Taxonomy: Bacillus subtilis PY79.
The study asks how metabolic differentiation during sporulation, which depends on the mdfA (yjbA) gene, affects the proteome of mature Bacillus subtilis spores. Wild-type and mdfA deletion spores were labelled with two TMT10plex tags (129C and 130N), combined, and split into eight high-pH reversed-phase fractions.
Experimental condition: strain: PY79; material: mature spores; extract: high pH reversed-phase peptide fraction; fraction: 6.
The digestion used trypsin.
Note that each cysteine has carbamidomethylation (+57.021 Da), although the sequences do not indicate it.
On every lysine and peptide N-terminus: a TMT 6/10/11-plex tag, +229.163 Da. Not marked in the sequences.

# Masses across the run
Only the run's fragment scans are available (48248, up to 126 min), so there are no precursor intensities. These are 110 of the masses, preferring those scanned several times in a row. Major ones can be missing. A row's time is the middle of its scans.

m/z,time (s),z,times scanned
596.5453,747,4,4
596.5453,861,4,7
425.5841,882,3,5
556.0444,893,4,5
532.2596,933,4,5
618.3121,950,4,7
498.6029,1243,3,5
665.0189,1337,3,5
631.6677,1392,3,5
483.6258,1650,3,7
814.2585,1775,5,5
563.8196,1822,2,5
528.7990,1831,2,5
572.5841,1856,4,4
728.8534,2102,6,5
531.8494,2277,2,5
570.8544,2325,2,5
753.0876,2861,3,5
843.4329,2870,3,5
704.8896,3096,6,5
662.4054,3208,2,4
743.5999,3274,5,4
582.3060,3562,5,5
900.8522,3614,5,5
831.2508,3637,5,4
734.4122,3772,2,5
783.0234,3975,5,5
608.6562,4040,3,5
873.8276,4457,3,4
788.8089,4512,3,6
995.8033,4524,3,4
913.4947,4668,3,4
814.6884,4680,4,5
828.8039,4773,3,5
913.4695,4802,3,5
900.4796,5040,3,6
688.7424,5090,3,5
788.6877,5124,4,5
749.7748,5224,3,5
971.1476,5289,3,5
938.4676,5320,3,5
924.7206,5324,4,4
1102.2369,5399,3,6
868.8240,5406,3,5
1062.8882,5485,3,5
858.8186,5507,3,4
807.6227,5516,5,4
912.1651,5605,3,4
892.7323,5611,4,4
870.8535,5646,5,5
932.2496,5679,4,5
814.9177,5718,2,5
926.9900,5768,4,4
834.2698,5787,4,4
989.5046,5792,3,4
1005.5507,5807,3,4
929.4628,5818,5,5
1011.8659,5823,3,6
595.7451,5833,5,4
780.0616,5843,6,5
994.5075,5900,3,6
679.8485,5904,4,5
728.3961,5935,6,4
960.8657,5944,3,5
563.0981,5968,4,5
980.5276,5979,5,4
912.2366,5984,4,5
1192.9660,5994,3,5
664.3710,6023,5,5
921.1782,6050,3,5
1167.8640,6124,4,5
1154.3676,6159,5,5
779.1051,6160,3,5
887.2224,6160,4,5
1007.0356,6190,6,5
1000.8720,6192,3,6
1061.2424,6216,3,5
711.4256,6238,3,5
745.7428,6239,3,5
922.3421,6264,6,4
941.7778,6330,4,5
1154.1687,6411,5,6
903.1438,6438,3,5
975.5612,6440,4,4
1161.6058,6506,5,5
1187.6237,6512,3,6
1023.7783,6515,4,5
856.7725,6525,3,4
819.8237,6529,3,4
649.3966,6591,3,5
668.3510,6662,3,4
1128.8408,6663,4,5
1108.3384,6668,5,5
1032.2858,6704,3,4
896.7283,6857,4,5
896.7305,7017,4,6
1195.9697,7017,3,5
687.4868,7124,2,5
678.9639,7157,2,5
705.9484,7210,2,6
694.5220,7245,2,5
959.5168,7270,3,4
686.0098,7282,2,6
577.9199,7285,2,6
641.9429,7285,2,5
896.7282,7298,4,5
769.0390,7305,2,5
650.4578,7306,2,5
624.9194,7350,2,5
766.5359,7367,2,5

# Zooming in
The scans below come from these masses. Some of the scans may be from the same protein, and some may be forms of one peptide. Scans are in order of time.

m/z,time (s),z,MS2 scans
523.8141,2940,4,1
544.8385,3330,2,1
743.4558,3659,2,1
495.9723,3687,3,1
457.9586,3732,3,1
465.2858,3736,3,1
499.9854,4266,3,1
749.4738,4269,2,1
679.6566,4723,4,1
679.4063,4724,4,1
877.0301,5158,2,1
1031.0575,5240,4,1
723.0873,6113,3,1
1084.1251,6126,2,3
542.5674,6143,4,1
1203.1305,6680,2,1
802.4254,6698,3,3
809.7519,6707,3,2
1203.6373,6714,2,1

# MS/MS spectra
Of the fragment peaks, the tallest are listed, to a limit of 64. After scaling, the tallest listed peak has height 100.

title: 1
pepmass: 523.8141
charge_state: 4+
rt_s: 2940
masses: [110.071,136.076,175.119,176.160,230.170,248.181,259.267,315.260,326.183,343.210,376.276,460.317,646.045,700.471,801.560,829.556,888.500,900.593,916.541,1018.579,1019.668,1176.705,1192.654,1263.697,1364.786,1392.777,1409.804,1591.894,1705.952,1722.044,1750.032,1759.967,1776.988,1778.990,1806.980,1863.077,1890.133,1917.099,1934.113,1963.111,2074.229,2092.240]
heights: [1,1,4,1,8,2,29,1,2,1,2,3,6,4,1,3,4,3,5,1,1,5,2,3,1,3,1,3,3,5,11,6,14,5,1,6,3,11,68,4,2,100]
Proposed peptide: LKEAFESEKPAR
Confidence: 0.90
Fragment ions:
ion	m/z
y1+	175.119
intact tag	230.170
a1+	315.260
y3-NH3+	326.183
y3+	343.210
y4+	700.471
a3+	801.560
b3+	829.556
b4+	900.593
y6+	916.541
b6+	1176.705
y8+	1192.654
y9+	1263.697
a8+	1364.786
b8+	1392.777
a9+	1722.044
b9+	1750.032
p+	2092.240

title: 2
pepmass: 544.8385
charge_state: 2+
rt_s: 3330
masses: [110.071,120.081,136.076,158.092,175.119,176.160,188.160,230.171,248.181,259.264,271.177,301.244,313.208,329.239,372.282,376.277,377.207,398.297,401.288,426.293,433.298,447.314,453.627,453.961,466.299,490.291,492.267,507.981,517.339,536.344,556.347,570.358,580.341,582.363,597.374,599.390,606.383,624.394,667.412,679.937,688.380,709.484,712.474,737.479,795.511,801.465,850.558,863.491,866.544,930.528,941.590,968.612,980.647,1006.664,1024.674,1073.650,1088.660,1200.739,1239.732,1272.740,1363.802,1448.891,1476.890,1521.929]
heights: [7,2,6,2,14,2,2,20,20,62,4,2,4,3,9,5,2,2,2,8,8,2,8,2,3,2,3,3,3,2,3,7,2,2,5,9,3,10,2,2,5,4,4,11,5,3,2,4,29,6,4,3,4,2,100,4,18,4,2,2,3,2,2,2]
Proposed peptide: M[+15.9949]IPTIIR
Confidence: 0.90
Fragment ions:
ion	m/z
y1-NH3+	158.092
y1+	175.119
intact tag	230.171
y2-NH3+	271.177
b1+	377.207
y3+	401.288
b2-CH4SO+	426.293
b2+	490.291
y5-NH3+	582.363
y5+	599.390
b4-CH4SO+	624.394
y6+	712.474
b5-CH4SO+	737.479
b6-CH4SO+	850.558

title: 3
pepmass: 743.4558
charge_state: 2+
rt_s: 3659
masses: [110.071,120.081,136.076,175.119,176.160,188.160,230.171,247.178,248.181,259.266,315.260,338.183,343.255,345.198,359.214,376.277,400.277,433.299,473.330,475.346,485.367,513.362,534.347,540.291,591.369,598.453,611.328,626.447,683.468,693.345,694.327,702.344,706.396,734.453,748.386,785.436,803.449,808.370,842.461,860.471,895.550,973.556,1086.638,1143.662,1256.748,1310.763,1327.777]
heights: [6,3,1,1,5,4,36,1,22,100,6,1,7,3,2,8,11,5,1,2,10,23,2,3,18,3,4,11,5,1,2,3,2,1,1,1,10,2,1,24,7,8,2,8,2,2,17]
Proposed peptide: IGLIGPN[+0.9840]GTGK
Confidence: 0.99
Fragment ions:
ion	m/z
intact tag	230.171
a1+	315.260
b1+	343.255
y1+	376.277
b2+	400.277
y2+	433.299
a3+	485.367
b3+	513.362
y3+	534.347
y4+	591.369
a4+	598.453
b4+	626.447
b5+	683.468
y5+	706.396
p-H2O++	734.453
y6-H2O+	785.436
y6+	803.449
y7-H2O+	842.461
y7+	860.471
b7+	895.550
y8+	973.556
y9+	1086.638
y10+	1143.662

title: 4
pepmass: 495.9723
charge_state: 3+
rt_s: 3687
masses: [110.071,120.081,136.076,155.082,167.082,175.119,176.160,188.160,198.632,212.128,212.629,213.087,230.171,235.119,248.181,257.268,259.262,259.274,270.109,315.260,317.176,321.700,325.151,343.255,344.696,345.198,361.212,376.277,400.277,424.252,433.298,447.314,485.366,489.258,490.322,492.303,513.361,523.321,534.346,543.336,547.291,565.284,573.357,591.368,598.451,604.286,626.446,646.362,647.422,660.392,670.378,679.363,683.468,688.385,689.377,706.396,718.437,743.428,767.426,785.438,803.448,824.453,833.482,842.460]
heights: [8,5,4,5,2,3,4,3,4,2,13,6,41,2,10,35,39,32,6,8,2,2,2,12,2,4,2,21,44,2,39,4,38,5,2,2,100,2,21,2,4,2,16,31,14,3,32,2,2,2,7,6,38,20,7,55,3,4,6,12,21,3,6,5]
The same neutral mass as scan 3, at another charge and at about the same time. Shared peaks include scan 3's b4+, b5+, y1+, y2+, y3+, y4+, y5+ and y6+.
Proposed peptide: IGLIGPN[+0.9840]GTGK
Confidence: 0.99
Fragment ions:
ion	m/z
GP internal	155.082
PN[+0.9840] internal	213.087
intact tag	230.171
GPN[+0.9840] internal	270.109
a1+	315.260
b1+	343.255
y5-H2O++	344.696
y1+	376.277
b2+	400.277
y2+	433.298
a3+	485.366
b3+	513.361
y3+	534.346
y4-H2O+	573.357
y4+	591.368
a4+	598.451
b4+	626.446
b5+	683.468
y5-H2O+	688.385
y5+	706.396
y6-H2O+	785.438
y6+	803.448
y7-H2O+	842.460

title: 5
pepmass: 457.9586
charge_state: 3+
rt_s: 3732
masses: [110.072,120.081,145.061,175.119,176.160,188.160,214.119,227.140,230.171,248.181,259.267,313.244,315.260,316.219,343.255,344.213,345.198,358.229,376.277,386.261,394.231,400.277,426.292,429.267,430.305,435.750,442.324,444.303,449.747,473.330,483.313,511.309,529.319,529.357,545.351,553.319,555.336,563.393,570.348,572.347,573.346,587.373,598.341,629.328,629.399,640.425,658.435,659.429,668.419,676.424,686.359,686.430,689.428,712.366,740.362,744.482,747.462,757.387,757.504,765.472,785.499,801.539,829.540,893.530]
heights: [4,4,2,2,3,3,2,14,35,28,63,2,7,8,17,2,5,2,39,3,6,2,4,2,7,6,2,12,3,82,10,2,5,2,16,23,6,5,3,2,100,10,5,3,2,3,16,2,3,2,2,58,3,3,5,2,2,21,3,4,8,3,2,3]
Proposed peptide: LTELVNPK
Confidence: 0.99
Fragment ions:
ion	m/z
VN internal	214.119
intact tag	230.171
a1+	315.260
b1+	343.255
y1+	376.277
b2-H2O+	426.292
b2+	444.303
y2+	473.330
a3+	545.351
b3-H2O+	555.336
y3-NH3+	570.348
b3+	573.346
y3+	587.373
a4+	658.435
b4-H2O+	668.419
b4+	686.430
a5+	757.504
b5+	785.499

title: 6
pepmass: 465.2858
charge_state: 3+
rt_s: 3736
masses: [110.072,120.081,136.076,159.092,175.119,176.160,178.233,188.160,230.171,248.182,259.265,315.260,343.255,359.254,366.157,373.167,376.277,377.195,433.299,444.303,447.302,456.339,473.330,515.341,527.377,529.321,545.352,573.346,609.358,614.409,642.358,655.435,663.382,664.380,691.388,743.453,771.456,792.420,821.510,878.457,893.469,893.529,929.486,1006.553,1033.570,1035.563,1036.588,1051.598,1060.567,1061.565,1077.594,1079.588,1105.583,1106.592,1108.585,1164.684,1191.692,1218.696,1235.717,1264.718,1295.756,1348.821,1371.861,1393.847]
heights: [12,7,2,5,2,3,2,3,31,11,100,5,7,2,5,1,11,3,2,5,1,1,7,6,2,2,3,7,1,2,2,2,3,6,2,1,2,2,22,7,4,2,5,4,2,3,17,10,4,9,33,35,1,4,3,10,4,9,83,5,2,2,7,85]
Proposed peptide: not identified

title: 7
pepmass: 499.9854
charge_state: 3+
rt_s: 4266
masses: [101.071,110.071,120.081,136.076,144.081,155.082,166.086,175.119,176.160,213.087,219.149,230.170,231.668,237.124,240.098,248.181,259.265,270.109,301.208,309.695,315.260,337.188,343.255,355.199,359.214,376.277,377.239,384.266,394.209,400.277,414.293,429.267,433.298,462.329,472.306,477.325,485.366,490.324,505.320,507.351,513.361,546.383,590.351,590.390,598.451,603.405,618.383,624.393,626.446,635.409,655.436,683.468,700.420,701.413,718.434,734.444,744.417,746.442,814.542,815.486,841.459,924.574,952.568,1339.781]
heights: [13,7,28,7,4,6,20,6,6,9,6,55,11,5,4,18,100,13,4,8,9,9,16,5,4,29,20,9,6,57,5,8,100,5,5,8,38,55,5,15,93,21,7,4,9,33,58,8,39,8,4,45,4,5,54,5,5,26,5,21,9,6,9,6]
Proposed peptide: IGIIGPN[+0.9840]GIGK
Confidence: 0.99
Fragment ions:
ion	m/z
GP internal	155.082
PN[+0.9840] internal	213.087
intact tag	230.170
GPN[+0.9840] internal	270.109
a1+	315.260
b1+	343.255
y1+	376.277
b2+	400.277
y2+	433.298
a3+	485.366
b3+	513.361
y3+	546.383
a4+	598.451
y4+	603.405
b4+	626.446
b5+	683.468
y5+	718.434
y6+	815.486
a8+	924.574
b8+	952.568

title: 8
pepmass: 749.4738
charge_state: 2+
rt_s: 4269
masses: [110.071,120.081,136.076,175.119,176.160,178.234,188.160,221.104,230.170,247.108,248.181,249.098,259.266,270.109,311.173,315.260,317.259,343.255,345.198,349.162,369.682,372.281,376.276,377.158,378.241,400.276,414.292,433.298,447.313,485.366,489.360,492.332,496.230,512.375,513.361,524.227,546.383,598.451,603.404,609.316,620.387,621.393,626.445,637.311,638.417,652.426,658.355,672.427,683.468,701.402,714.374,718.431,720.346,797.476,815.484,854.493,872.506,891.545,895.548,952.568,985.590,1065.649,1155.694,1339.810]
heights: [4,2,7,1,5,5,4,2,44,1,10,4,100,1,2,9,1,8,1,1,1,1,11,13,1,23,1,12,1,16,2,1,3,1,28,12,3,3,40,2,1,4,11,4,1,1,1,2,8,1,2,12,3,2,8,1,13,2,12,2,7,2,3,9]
The same neutral mass as scan 7, in a different charge state and at about the same time. Recurring here: scan 7's b5+, b8+, y1+, y2+, y3+, y4+, y5+ and y6+.
Proposed peptide: IGIIGPN[+0.9840]GIGK
Confidence: 0.99
Fragment ions:
ion	m/z
intact tag	230.170
GPN[+0.9840] internal	270.109
a1+	315.260
b1+	343.255
a2+	372.281
y1+	376.276
b2+	400.276
y2+	433.298
a3+	485.366
b3+	513.361
y3+	546.383
a4+	598.451
y4+	603.404
b4+	626.445
b5+	683.468
y5-NH3+	701.402
y5+	718.431
y6+	815.484
y7+	872.506
b7+	895.548
b8+	952.568
y8+	985.590
b9+	1065.649
y10+	1155.694

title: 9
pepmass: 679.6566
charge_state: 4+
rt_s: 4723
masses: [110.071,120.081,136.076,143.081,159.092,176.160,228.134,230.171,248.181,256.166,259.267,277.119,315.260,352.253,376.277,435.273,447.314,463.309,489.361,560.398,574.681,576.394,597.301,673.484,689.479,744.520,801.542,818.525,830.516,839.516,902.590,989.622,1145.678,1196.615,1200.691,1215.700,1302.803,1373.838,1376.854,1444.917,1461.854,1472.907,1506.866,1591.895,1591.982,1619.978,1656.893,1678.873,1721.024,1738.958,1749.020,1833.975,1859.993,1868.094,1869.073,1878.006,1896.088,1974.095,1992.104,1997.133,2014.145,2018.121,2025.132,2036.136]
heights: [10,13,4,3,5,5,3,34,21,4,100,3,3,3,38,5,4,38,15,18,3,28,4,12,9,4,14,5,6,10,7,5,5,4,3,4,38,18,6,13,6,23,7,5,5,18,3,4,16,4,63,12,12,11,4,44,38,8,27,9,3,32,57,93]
Proposed peptide: QKDKDAVFEFEILSK isolated at M+2
Confidence: 0.99
Fragment ions:
ion	m/z
immonium F	120.081
intact tag	230.171
y1+	376.277
y2+	463.309
y3+	576.394
y4+	689.479
y5+	818.525
b3+	830.516
b5+	1302.803
b6+	1373.838
a7+	1444.917
b7+	1472.907
a8+	1591.982
b8+	1619.978
a9+	1721.024
b9+	1749.020
a10+	1868.094
b10+	1896.088
a11+	1997.133
b11+	2025.132

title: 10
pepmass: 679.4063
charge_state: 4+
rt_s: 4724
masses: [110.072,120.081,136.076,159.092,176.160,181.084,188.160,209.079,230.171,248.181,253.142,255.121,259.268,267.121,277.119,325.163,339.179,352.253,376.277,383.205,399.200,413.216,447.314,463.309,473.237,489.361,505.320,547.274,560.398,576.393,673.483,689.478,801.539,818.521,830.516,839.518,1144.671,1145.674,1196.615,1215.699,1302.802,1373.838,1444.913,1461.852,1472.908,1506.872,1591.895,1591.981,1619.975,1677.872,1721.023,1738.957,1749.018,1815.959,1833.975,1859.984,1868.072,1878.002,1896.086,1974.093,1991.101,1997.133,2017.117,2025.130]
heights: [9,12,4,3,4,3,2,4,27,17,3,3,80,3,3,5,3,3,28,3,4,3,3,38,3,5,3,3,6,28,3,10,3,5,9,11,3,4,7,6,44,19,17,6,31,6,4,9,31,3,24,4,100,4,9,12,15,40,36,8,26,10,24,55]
Proposed peptide: QKDKDAVFEFEILSK isolated at M+1
Confidence: 0.99
Fragment ions:
ion	m/z
immonium F	120.081
intact tag	230.171
FE internal	277.119
y1+	376.277
y2+	463.309
y3+	576.393
y4+	689.478
y5+	818.521
b3+	830.516
b5+	1302.802
b6+	1373.838
a7+	1444.913
b7+	1472.908
a8+	1591.981
b8+	1619.975
a9+	1721.023
b9+	1749.018
b10+	1896.086
a11+	1997.133
b11+	2025.130

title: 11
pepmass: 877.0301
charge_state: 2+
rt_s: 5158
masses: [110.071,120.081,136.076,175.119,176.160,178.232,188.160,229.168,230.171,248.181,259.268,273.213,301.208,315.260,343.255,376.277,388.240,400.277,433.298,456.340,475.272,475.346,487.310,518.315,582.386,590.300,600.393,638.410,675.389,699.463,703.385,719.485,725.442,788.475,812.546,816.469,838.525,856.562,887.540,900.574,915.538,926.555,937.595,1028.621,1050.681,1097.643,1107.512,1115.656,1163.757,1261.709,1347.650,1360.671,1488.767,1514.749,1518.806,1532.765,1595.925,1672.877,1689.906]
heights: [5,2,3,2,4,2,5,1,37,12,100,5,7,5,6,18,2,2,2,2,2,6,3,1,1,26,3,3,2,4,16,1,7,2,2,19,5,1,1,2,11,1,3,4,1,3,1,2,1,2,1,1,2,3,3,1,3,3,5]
Proposed peptide: ASSDLLVLSYVK
Confidence: 0.99
Fragment ions:
ion	m/z
immonium Y	136.076
intact tag	230.171
a1+	273.213
b1+	301.208
y1+	376.277
b2+	388.240
b3+	475.272
y2+	475.346
y8++	582.386
b4+	590.300
y3+	638.410
a5+	675.389
b5+	703.385
y4+	725.442
a6+	788.475
b6+	816.469
y5+	838.525
a7+	887.540
b7+	915.538
y6+	937.595
b8+	1028.621
y7+	1050.681
b9-H2O+	1097.643
b9+	1115.656
y8+	1163.757

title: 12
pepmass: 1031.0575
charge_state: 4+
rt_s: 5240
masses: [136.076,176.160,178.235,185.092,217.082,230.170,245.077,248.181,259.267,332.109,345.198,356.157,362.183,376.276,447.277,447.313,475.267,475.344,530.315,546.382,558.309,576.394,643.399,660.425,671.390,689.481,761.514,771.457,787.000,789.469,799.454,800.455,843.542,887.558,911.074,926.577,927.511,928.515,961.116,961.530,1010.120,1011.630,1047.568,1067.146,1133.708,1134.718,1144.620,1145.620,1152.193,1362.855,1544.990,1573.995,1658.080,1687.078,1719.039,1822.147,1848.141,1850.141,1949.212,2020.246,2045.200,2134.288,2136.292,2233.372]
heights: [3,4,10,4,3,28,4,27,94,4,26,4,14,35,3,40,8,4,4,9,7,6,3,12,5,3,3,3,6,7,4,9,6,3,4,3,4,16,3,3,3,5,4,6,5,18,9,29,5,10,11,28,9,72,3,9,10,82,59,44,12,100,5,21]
Proposed peptide: Q[-17.0265]LHLLTSKPILYVANVSEDEVADPSGNENVAK
Confidence: 0.35
Alternatives: something else 0.65
Fragment ions:
ion	m/z
immonium Y	136.076
intact tag	230.170
y1+	376.276
y2+	447.313
y3+	546.382
y4-NH3+	643.399
y4+	660.425
y5-H2O+	771.457
b10++	787.000
y5+	789.469
b11++	843.542
b14++	1010.120
y8+	1047.568
b15++	1067.146
y9+	1144.620
b8+	1362.855

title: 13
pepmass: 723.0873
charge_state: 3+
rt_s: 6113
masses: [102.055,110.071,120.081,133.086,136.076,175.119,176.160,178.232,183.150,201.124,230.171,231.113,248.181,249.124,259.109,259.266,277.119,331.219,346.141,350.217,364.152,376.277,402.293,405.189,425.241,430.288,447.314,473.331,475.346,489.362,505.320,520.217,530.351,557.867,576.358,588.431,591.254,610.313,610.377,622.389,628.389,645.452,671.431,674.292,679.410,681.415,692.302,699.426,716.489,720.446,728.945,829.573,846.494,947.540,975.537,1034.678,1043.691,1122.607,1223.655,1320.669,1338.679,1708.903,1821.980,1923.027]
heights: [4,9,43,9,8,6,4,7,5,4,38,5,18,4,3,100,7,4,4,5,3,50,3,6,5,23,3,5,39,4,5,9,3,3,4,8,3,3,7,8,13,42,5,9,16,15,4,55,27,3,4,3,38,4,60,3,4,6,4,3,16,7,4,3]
Proposed peptide: TVPTAFEFTDIAGIVK
Confidence: 0.99
Fragment ions:
ion	m/z
immonium E	102.055
immonium F	120.081
intact tag	230.171
FT-H2O internal	231.113
FT internal	249.124
FE-H2O internal	259.109
FE internal	277.119
b1+	331.219
FTD-H2O internal	346.141
FTD internal	364.152
y1+	376.277
a2+	402.293
b2+	430.288
y2+	475.346
y3+	588.431
b4-H2O+	610.377
b4+	628.389
y4+	645.452
a5+	671.431
b5-H2O+	681.415
b5+	699.426
y5+	716.489
y6+	829.573
b6+	846.494
a7+	947.540
b7+	975.537
b8+	1122.607
b9+	1223.655
b10-H2O+	1320.669
b10+	1338.679

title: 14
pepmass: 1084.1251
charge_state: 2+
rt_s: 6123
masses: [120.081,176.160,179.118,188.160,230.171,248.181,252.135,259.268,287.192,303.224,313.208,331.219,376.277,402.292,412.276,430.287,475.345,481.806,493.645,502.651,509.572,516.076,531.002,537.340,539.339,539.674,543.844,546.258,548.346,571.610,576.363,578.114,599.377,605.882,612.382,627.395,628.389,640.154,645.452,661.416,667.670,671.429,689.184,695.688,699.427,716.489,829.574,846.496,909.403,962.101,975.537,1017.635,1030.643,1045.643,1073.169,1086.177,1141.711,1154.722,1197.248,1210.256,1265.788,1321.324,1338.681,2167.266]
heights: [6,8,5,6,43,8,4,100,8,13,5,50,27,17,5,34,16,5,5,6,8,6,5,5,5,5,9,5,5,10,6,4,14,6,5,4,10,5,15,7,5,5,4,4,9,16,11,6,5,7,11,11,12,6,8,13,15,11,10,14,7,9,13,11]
The same neutral mass as scan 13, at another charge and at about the same time. Recurring here: that scan's b6+, b7+, b10+, y1+, y2+, y4+, y5+ and y6+.
Proposed peptide: TVPTAFEFTDIAGIVK
Confidence: 0.99
Fragment ions:
ion	m/z
immonium F	120.081
intact tag	230.171
a1+	303.224
b1+	331.219
y1+	376.277
a2+	402.292
b2-H2O+	412.276
b2+	430.287
y2+	475.345
PTAFE internal	546.258
b4+	628.389
y4+	645.452
a5+	671.429
b5+	699.427
y5+	716.489
y6+	829.574
b6+	846.496
b7+	975.537
y8+	1045.643
b10+	1338.681

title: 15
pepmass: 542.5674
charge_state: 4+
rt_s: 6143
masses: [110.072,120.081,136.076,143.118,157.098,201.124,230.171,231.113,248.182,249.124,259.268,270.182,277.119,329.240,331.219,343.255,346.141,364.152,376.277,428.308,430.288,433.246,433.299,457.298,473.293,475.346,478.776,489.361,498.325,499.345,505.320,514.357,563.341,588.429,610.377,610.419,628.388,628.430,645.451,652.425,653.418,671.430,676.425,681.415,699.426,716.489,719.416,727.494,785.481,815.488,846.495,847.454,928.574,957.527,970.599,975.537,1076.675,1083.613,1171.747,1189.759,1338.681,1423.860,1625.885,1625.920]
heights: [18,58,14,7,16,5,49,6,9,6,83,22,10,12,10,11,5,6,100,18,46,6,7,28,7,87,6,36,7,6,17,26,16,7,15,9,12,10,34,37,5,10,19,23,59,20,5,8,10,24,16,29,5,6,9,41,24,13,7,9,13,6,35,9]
Same neutral mass as scan 13, at another charge and at about the same time. Shared peaks include that scan's b6+, b7+, b10+, y1+, y2+, y3+, y4+ and y5+.
Proposed peptide: TVPTAFEFTDIAGIVK
Confidence: 0.99
Fragment ions:
ion	m/z
immonium F	120.081
intact tag	230.171
FT-H2O internal	231.113
FT internal	249.124
GIV internal	270.182
FE internal	277.119
b1+	331.219
FTD-H2O internal	346.141
FTD internal	364.152
y1+	376.277
b2+	430.288
y2+	475.346
a3+	499.345
y3+	588.429
b4-H2O+	610.377
b4+	628.388
y4-NH3+	628.430
y4+	645.451
a5+	671.430
b5-H2O+	681.415
b5+	699.426
y5+	716.489
b6+	846.495
b7-H2O+	957.527
b7+	975.537
b10+	1338.681

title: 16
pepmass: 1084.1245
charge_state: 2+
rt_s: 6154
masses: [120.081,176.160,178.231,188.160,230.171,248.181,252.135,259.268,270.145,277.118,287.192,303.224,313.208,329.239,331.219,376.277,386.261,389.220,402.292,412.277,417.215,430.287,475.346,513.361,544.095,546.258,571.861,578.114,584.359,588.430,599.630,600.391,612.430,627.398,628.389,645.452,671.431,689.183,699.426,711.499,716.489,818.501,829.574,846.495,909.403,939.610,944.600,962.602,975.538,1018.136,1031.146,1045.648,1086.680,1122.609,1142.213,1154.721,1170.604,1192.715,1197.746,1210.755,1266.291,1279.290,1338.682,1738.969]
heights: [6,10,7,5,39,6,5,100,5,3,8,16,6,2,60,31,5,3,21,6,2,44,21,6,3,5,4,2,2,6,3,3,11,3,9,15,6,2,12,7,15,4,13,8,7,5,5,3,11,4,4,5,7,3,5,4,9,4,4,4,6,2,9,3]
Same precursor as scan 14. The peaks in common include that scan's b7+, b10+, y1+, y2+, y4+, y5+, y6+ and y8+.
Proposed peptide: TVPTAFEFTDIAGIVK
Confidence: 0.99
Fragment ions:
ion	m/z
immonium F	120.081
intact tag	230.171
PTA-H2O internal	252.135
PTA internal	270.145
FE internal	277.118
a1+	303.224
b1+	331.219
y1+	376.277
a2+	402.292
b2-H2O+	412.277
PTAF internal	417.215
b2+	430.287
y2+	475.346
PTAFE internal	546.258
y3+	588.430
a4+	600.391
b4+	628.389
y4+	645.452
a5+	671.431
b5+	699.426
y5+	716.489
a6+	818.501
y6+	829.574
b6+	846.495
y7+	944.600
b7+	975.538
y8+	1045.648
b8+	1122.609
y9+	1192.715
b10+	1338.682

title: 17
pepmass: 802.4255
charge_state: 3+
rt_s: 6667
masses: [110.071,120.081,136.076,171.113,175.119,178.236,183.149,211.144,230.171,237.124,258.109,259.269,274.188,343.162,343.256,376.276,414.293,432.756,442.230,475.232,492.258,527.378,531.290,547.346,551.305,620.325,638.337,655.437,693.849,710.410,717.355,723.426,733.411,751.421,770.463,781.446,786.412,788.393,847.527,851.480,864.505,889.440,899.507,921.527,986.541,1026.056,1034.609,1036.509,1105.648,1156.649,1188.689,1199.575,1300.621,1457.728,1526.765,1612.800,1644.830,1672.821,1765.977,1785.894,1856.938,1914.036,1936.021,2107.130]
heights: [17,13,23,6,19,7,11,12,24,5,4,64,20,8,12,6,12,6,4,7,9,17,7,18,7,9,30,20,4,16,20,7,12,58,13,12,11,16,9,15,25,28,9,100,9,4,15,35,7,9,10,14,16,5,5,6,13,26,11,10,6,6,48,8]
Proposed peptide: ASYSLLGLATYFTAGEQEVR
Confidence: 0.99
Fragment ions:
ion	m/z
immonium F	120.081
immonium Y	136.076
LG internal	171.113
y1+	175.119
intact tag	230.171
EQ internal	258.109
y2+	274.188
y4+	531.290
b3+	551.305
b4-H2O+	620.325
b4+	638.337
y6+	717.355
a5+	723.426
b5-H2O+	733.411
b5+	751.421
y7+	788.393
b6+	864.505
y8+	889.440
b7+	921.527
b8+	1034.609
y9+	1036.509
b9+	1105.648
b10-H2O+	1188.689
y10+	1199.575
y11+	1300.621

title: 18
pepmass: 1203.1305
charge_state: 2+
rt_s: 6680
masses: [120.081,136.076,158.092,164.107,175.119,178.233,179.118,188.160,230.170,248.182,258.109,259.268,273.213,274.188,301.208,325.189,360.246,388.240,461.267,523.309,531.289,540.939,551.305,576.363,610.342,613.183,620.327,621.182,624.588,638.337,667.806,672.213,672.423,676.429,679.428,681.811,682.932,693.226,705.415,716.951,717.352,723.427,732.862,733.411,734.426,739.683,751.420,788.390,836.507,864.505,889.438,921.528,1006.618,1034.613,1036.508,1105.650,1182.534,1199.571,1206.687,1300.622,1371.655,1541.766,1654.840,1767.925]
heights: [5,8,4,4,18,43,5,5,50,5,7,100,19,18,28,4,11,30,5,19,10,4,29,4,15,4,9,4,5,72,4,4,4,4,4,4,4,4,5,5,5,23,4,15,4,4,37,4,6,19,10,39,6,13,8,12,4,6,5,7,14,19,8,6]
The same neutral mass as scan 17, at another charge and at about the same time. The peaks in common include that scan's y2+, y4+, y6+, y7+, y8+, y9+, y10+ and y11+.
Proposed peptide: ASYSLLGLATYFTAGEQEVR
Confidence: 0.99
Fragment ions:
ion	m/z
immonium F	120.081
immonium Y	136.076
y1-NH3+	158.092
y1+	175.119
intact tag	230.170
EQ internal	258.109
a1+	273.213
y2+	274.188
b1+	301.208
a2+	360.246
b2+	388.240
a3+	523.309
y4+	531.289
b3+	551.305
a4+	610.342
b4-H2O+	620.327
b4+	638.337
y6+	717.352
a5+	723.427
b5-H2O+	733.411
b5+	751.420
y7+	788.390
a6+	836.507
b6+	864.505
y8+	889.438
b7+	921.528
a8+	1006.618
b8+	1034.613
y9+	1036.508
b9+	1105.650
y10-NH3+	1182.534
y10+	1199.571
b10+	1206.687
y11+	1300.622
y12+	1371.655
y14+	1541.766
y15+	1654.840
y16+	1767.925

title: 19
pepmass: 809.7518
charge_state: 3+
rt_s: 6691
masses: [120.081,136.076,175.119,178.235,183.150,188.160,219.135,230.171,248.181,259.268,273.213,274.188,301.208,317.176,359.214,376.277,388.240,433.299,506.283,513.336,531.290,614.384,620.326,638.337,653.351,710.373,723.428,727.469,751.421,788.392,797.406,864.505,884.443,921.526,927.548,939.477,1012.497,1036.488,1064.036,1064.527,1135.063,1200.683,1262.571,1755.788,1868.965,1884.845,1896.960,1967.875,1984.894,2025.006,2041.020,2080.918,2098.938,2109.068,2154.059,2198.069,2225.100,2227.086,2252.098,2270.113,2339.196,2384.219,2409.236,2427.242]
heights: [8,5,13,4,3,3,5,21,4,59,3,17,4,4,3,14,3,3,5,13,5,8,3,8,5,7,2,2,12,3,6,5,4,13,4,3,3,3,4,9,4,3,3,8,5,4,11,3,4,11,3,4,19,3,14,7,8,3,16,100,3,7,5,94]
Proposed peptide: unassigned

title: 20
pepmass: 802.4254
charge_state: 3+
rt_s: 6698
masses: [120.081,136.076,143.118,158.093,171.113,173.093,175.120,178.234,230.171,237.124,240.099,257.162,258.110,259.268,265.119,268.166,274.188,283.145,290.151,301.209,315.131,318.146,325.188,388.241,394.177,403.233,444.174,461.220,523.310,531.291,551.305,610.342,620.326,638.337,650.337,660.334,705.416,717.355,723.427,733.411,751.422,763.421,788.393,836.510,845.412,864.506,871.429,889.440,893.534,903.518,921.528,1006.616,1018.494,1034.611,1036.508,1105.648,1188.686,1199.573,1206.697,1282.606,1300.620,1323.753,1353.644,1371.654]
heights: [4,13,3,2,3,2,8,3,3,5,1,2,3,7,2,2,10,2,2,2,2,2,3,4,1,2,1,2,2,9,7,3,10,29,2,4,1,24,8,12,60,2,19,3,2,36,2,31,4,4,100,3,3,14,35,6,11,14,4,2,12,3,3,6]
Same precursor as scan 17. The peaks in common include scan 17's y2+, y4+, y6+, y7+, y8+, y9+, y10+ and y11+.
Proposed peptide: ASYSLLGLATYFTAGEQEVR
Confidence: 0.99
Fragment ions:
ion	m/z
immonium F	120.081
immonium Y	136.076
LG-CO internal	143.118
y1-NH3+	158.093
LG internal	171.113
AT internal	173.093
y1+	175.120
intact tag	230.171
TY-CO internal	237.124
EQ-H2O internal	240.099
y2-NH3+	257.162
EQ internal	258.110
TY internal	265.119
y2+	274.188
b1+	301.209
GEQ internal	315.131
b2+	388.241
y3+	403.233
GEQE internal	444.174
a3+	523.310
y4+	531.291
b3+	551.305
a4+	610.342
b4-H2O+	620.326
b4+	638.337
y5+	660.334
y6+	717.355
a5+	723.427
b5-H2O+	733.411
b5+	751.422
y7+	788.393
a6+	836.510
b6+	864.506
y8-H2O+	871.429
y8+	889.440
a7+	893.534
b7-H2O+	903.518
b7+	921.528
a8+	1006.616
y9-H2O+	1018.494
b8+	1034.611
y9+	1036.508
b9+	1105.648
b10-H2O+	1188.686
y10+	1199.573
b10+	1206.697
y11-H2O+	1282.606
y11+	1300.620
y12-H2O+	1353.644
y12+	1371.654

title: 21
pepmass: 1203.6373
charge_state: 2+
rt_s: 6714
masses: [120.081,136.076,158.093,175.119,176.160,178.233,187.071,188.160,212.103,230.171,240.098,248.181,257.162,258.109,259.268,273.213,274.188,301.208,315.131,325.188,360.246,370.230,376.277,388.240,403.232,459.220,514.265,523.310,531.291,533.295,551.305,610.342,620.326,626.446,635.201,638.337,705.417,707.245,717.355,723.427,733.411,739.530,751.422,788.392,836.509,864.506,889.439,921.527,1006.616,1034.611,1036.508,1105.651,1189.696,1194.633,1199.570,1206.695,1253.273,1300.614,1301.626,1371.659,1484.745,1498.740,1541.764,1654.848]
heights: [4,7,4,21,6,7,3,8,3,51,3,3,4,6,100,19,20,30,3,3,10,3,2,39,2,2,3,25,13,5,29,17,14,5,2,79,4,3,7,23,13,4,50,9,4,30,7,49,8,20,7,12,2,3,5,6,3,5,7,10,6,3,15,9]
Proposed peptide: ASYSLLGLATYFTAGEQEVR isolated at M+1
Confidence: 0.99
Fragment ions:
ion	m/z
immonium F	120.081
immonium Y	136.076
y1-NH3+	158.093
y1+	175.119
GE internal	187.071
intact tag	230.171
EQ-H2O internal	240.098
y2-NH3+	257.162
EQ internal	258.109
a1+	273.213
y2+	274.188
b1+	301.208
GEQ internal	315.131
a2+	360.246
b2-H2O+	370.230
b2+	388.240
y3+	403.232
y4-NH3+	514.265
a3+	523.310
y4+	531.291
b3-H2O+	533.295
b3+	551.305
a4+	610.342
b4-H2O+	620.326
b4+	638.337
y6+	717.355
a5+	723.427
b5-H2O+	733.411
b5+	751.422
y7+	788.392
a6+	836.509
b6+	864.506
y8+	889.439
b7+	921.527
a8+	1006.616
b8+	1034.611
y9+	1036.508
b9+	1105.651
y10+	1199.570
b10+	1206.695
y11+	1300.614
y11+ 13C	1301.626
y12+	1371.659
y13+	1484.745
y14+	1541.764
y15+	1654.848

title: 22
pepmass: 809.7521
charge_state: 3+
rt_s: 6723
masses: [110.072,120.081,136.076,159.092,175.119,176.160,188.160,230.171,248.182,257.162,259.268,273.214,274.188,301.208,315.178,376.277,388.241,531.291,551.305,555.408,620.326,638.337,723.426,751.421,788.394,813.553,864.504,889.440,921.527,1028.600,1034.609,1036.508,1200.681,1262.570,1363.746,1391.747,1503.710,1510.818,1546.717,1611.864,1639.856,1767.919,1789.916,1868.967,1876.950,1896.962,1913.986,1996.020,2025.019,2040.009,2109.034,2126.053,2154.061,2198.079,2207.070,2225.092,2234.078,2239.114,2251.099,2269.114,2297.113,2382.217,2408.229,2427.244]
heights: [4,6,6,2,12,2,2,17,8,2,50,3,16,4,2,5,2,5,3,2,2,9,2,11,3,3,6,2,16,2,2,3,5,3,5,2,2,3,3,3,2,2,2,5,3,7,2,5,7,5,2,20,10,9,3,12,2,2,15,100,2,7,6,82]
Proposed peptide: unassigned

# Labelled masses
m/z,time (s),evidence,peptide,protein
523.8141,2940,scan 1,LKEAFESEKPAR,ychF
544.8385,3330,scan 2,M[+15.9949]IPTIIR,rfbB
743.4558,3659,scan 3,IGLIGPN[+0.9840]GTGK,yfmR
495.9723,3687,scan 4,IGLIGPN[+0.9840]GTGK,yfmR
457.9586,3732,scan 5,LTELVNPK,ychF
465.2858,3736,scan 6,unlabelled,-
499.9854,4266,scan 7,IGIIGPN[+0.9840]GIGK,yfmR
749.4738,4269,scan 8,IGIIGPN[+0.9840]GIGK,yfmR
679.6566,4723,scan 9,QKDKDAVFEFEILSK isolated at M+2,ychF
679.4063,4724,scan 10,QKDKDAVFEFEILSK isolated at M+1,ychF
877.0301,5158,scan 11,ASSDLLVLSYVK,rfbB
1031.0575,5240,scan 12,Q[-17.0265]LHLLTSKPILYVANVSEDEVADPSGNENVAK (only a guess),"ychF, if the peptide is right"
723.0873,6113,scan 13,TVPTAFEFTDIAGIVK,ychF
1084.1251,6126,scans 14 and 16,TVPTAFEFTDIAGIVK,ychF
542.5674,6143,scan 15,TVPTAFEFTDIAGIVK,ychF
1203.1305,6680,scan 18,ASYSLLGLATYFTAGEQEVR,ychF
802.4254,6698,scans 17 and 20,ASYSLLGLATYFTAGEQEVR,ychF
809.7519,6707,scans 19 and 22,unlabelled,-
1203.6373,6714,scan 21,ASYSLLGLATYFTAGEQEVR isolated at M+1,ychF

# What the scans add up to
- Scans 1, 5, 9, 10, 13, 14, 15, 16, 17, 18, 20 and 21: 5 peptides of Ribosome-binding ATPase YchF (ychF, P37518). These scans cover residues 54-61, 63-78, 153-179 and 275-294 of its 366 residues. Scan 12 may belong here too.
- Scans 2 and 11: 2 peptides of dTDP-glucose 4,6-dehydratase (rfbB, P39630). These scans cover residues 156-167 and 191-197 of its 315 residues.
- Scans 3, 4, 7 and 8: 2 peptides of Uncharacterized ABC transporter ATP-binding protein YfmR (yfmR, O06476). These scans cover residues 32-42 and 347-357 of its 629 residues.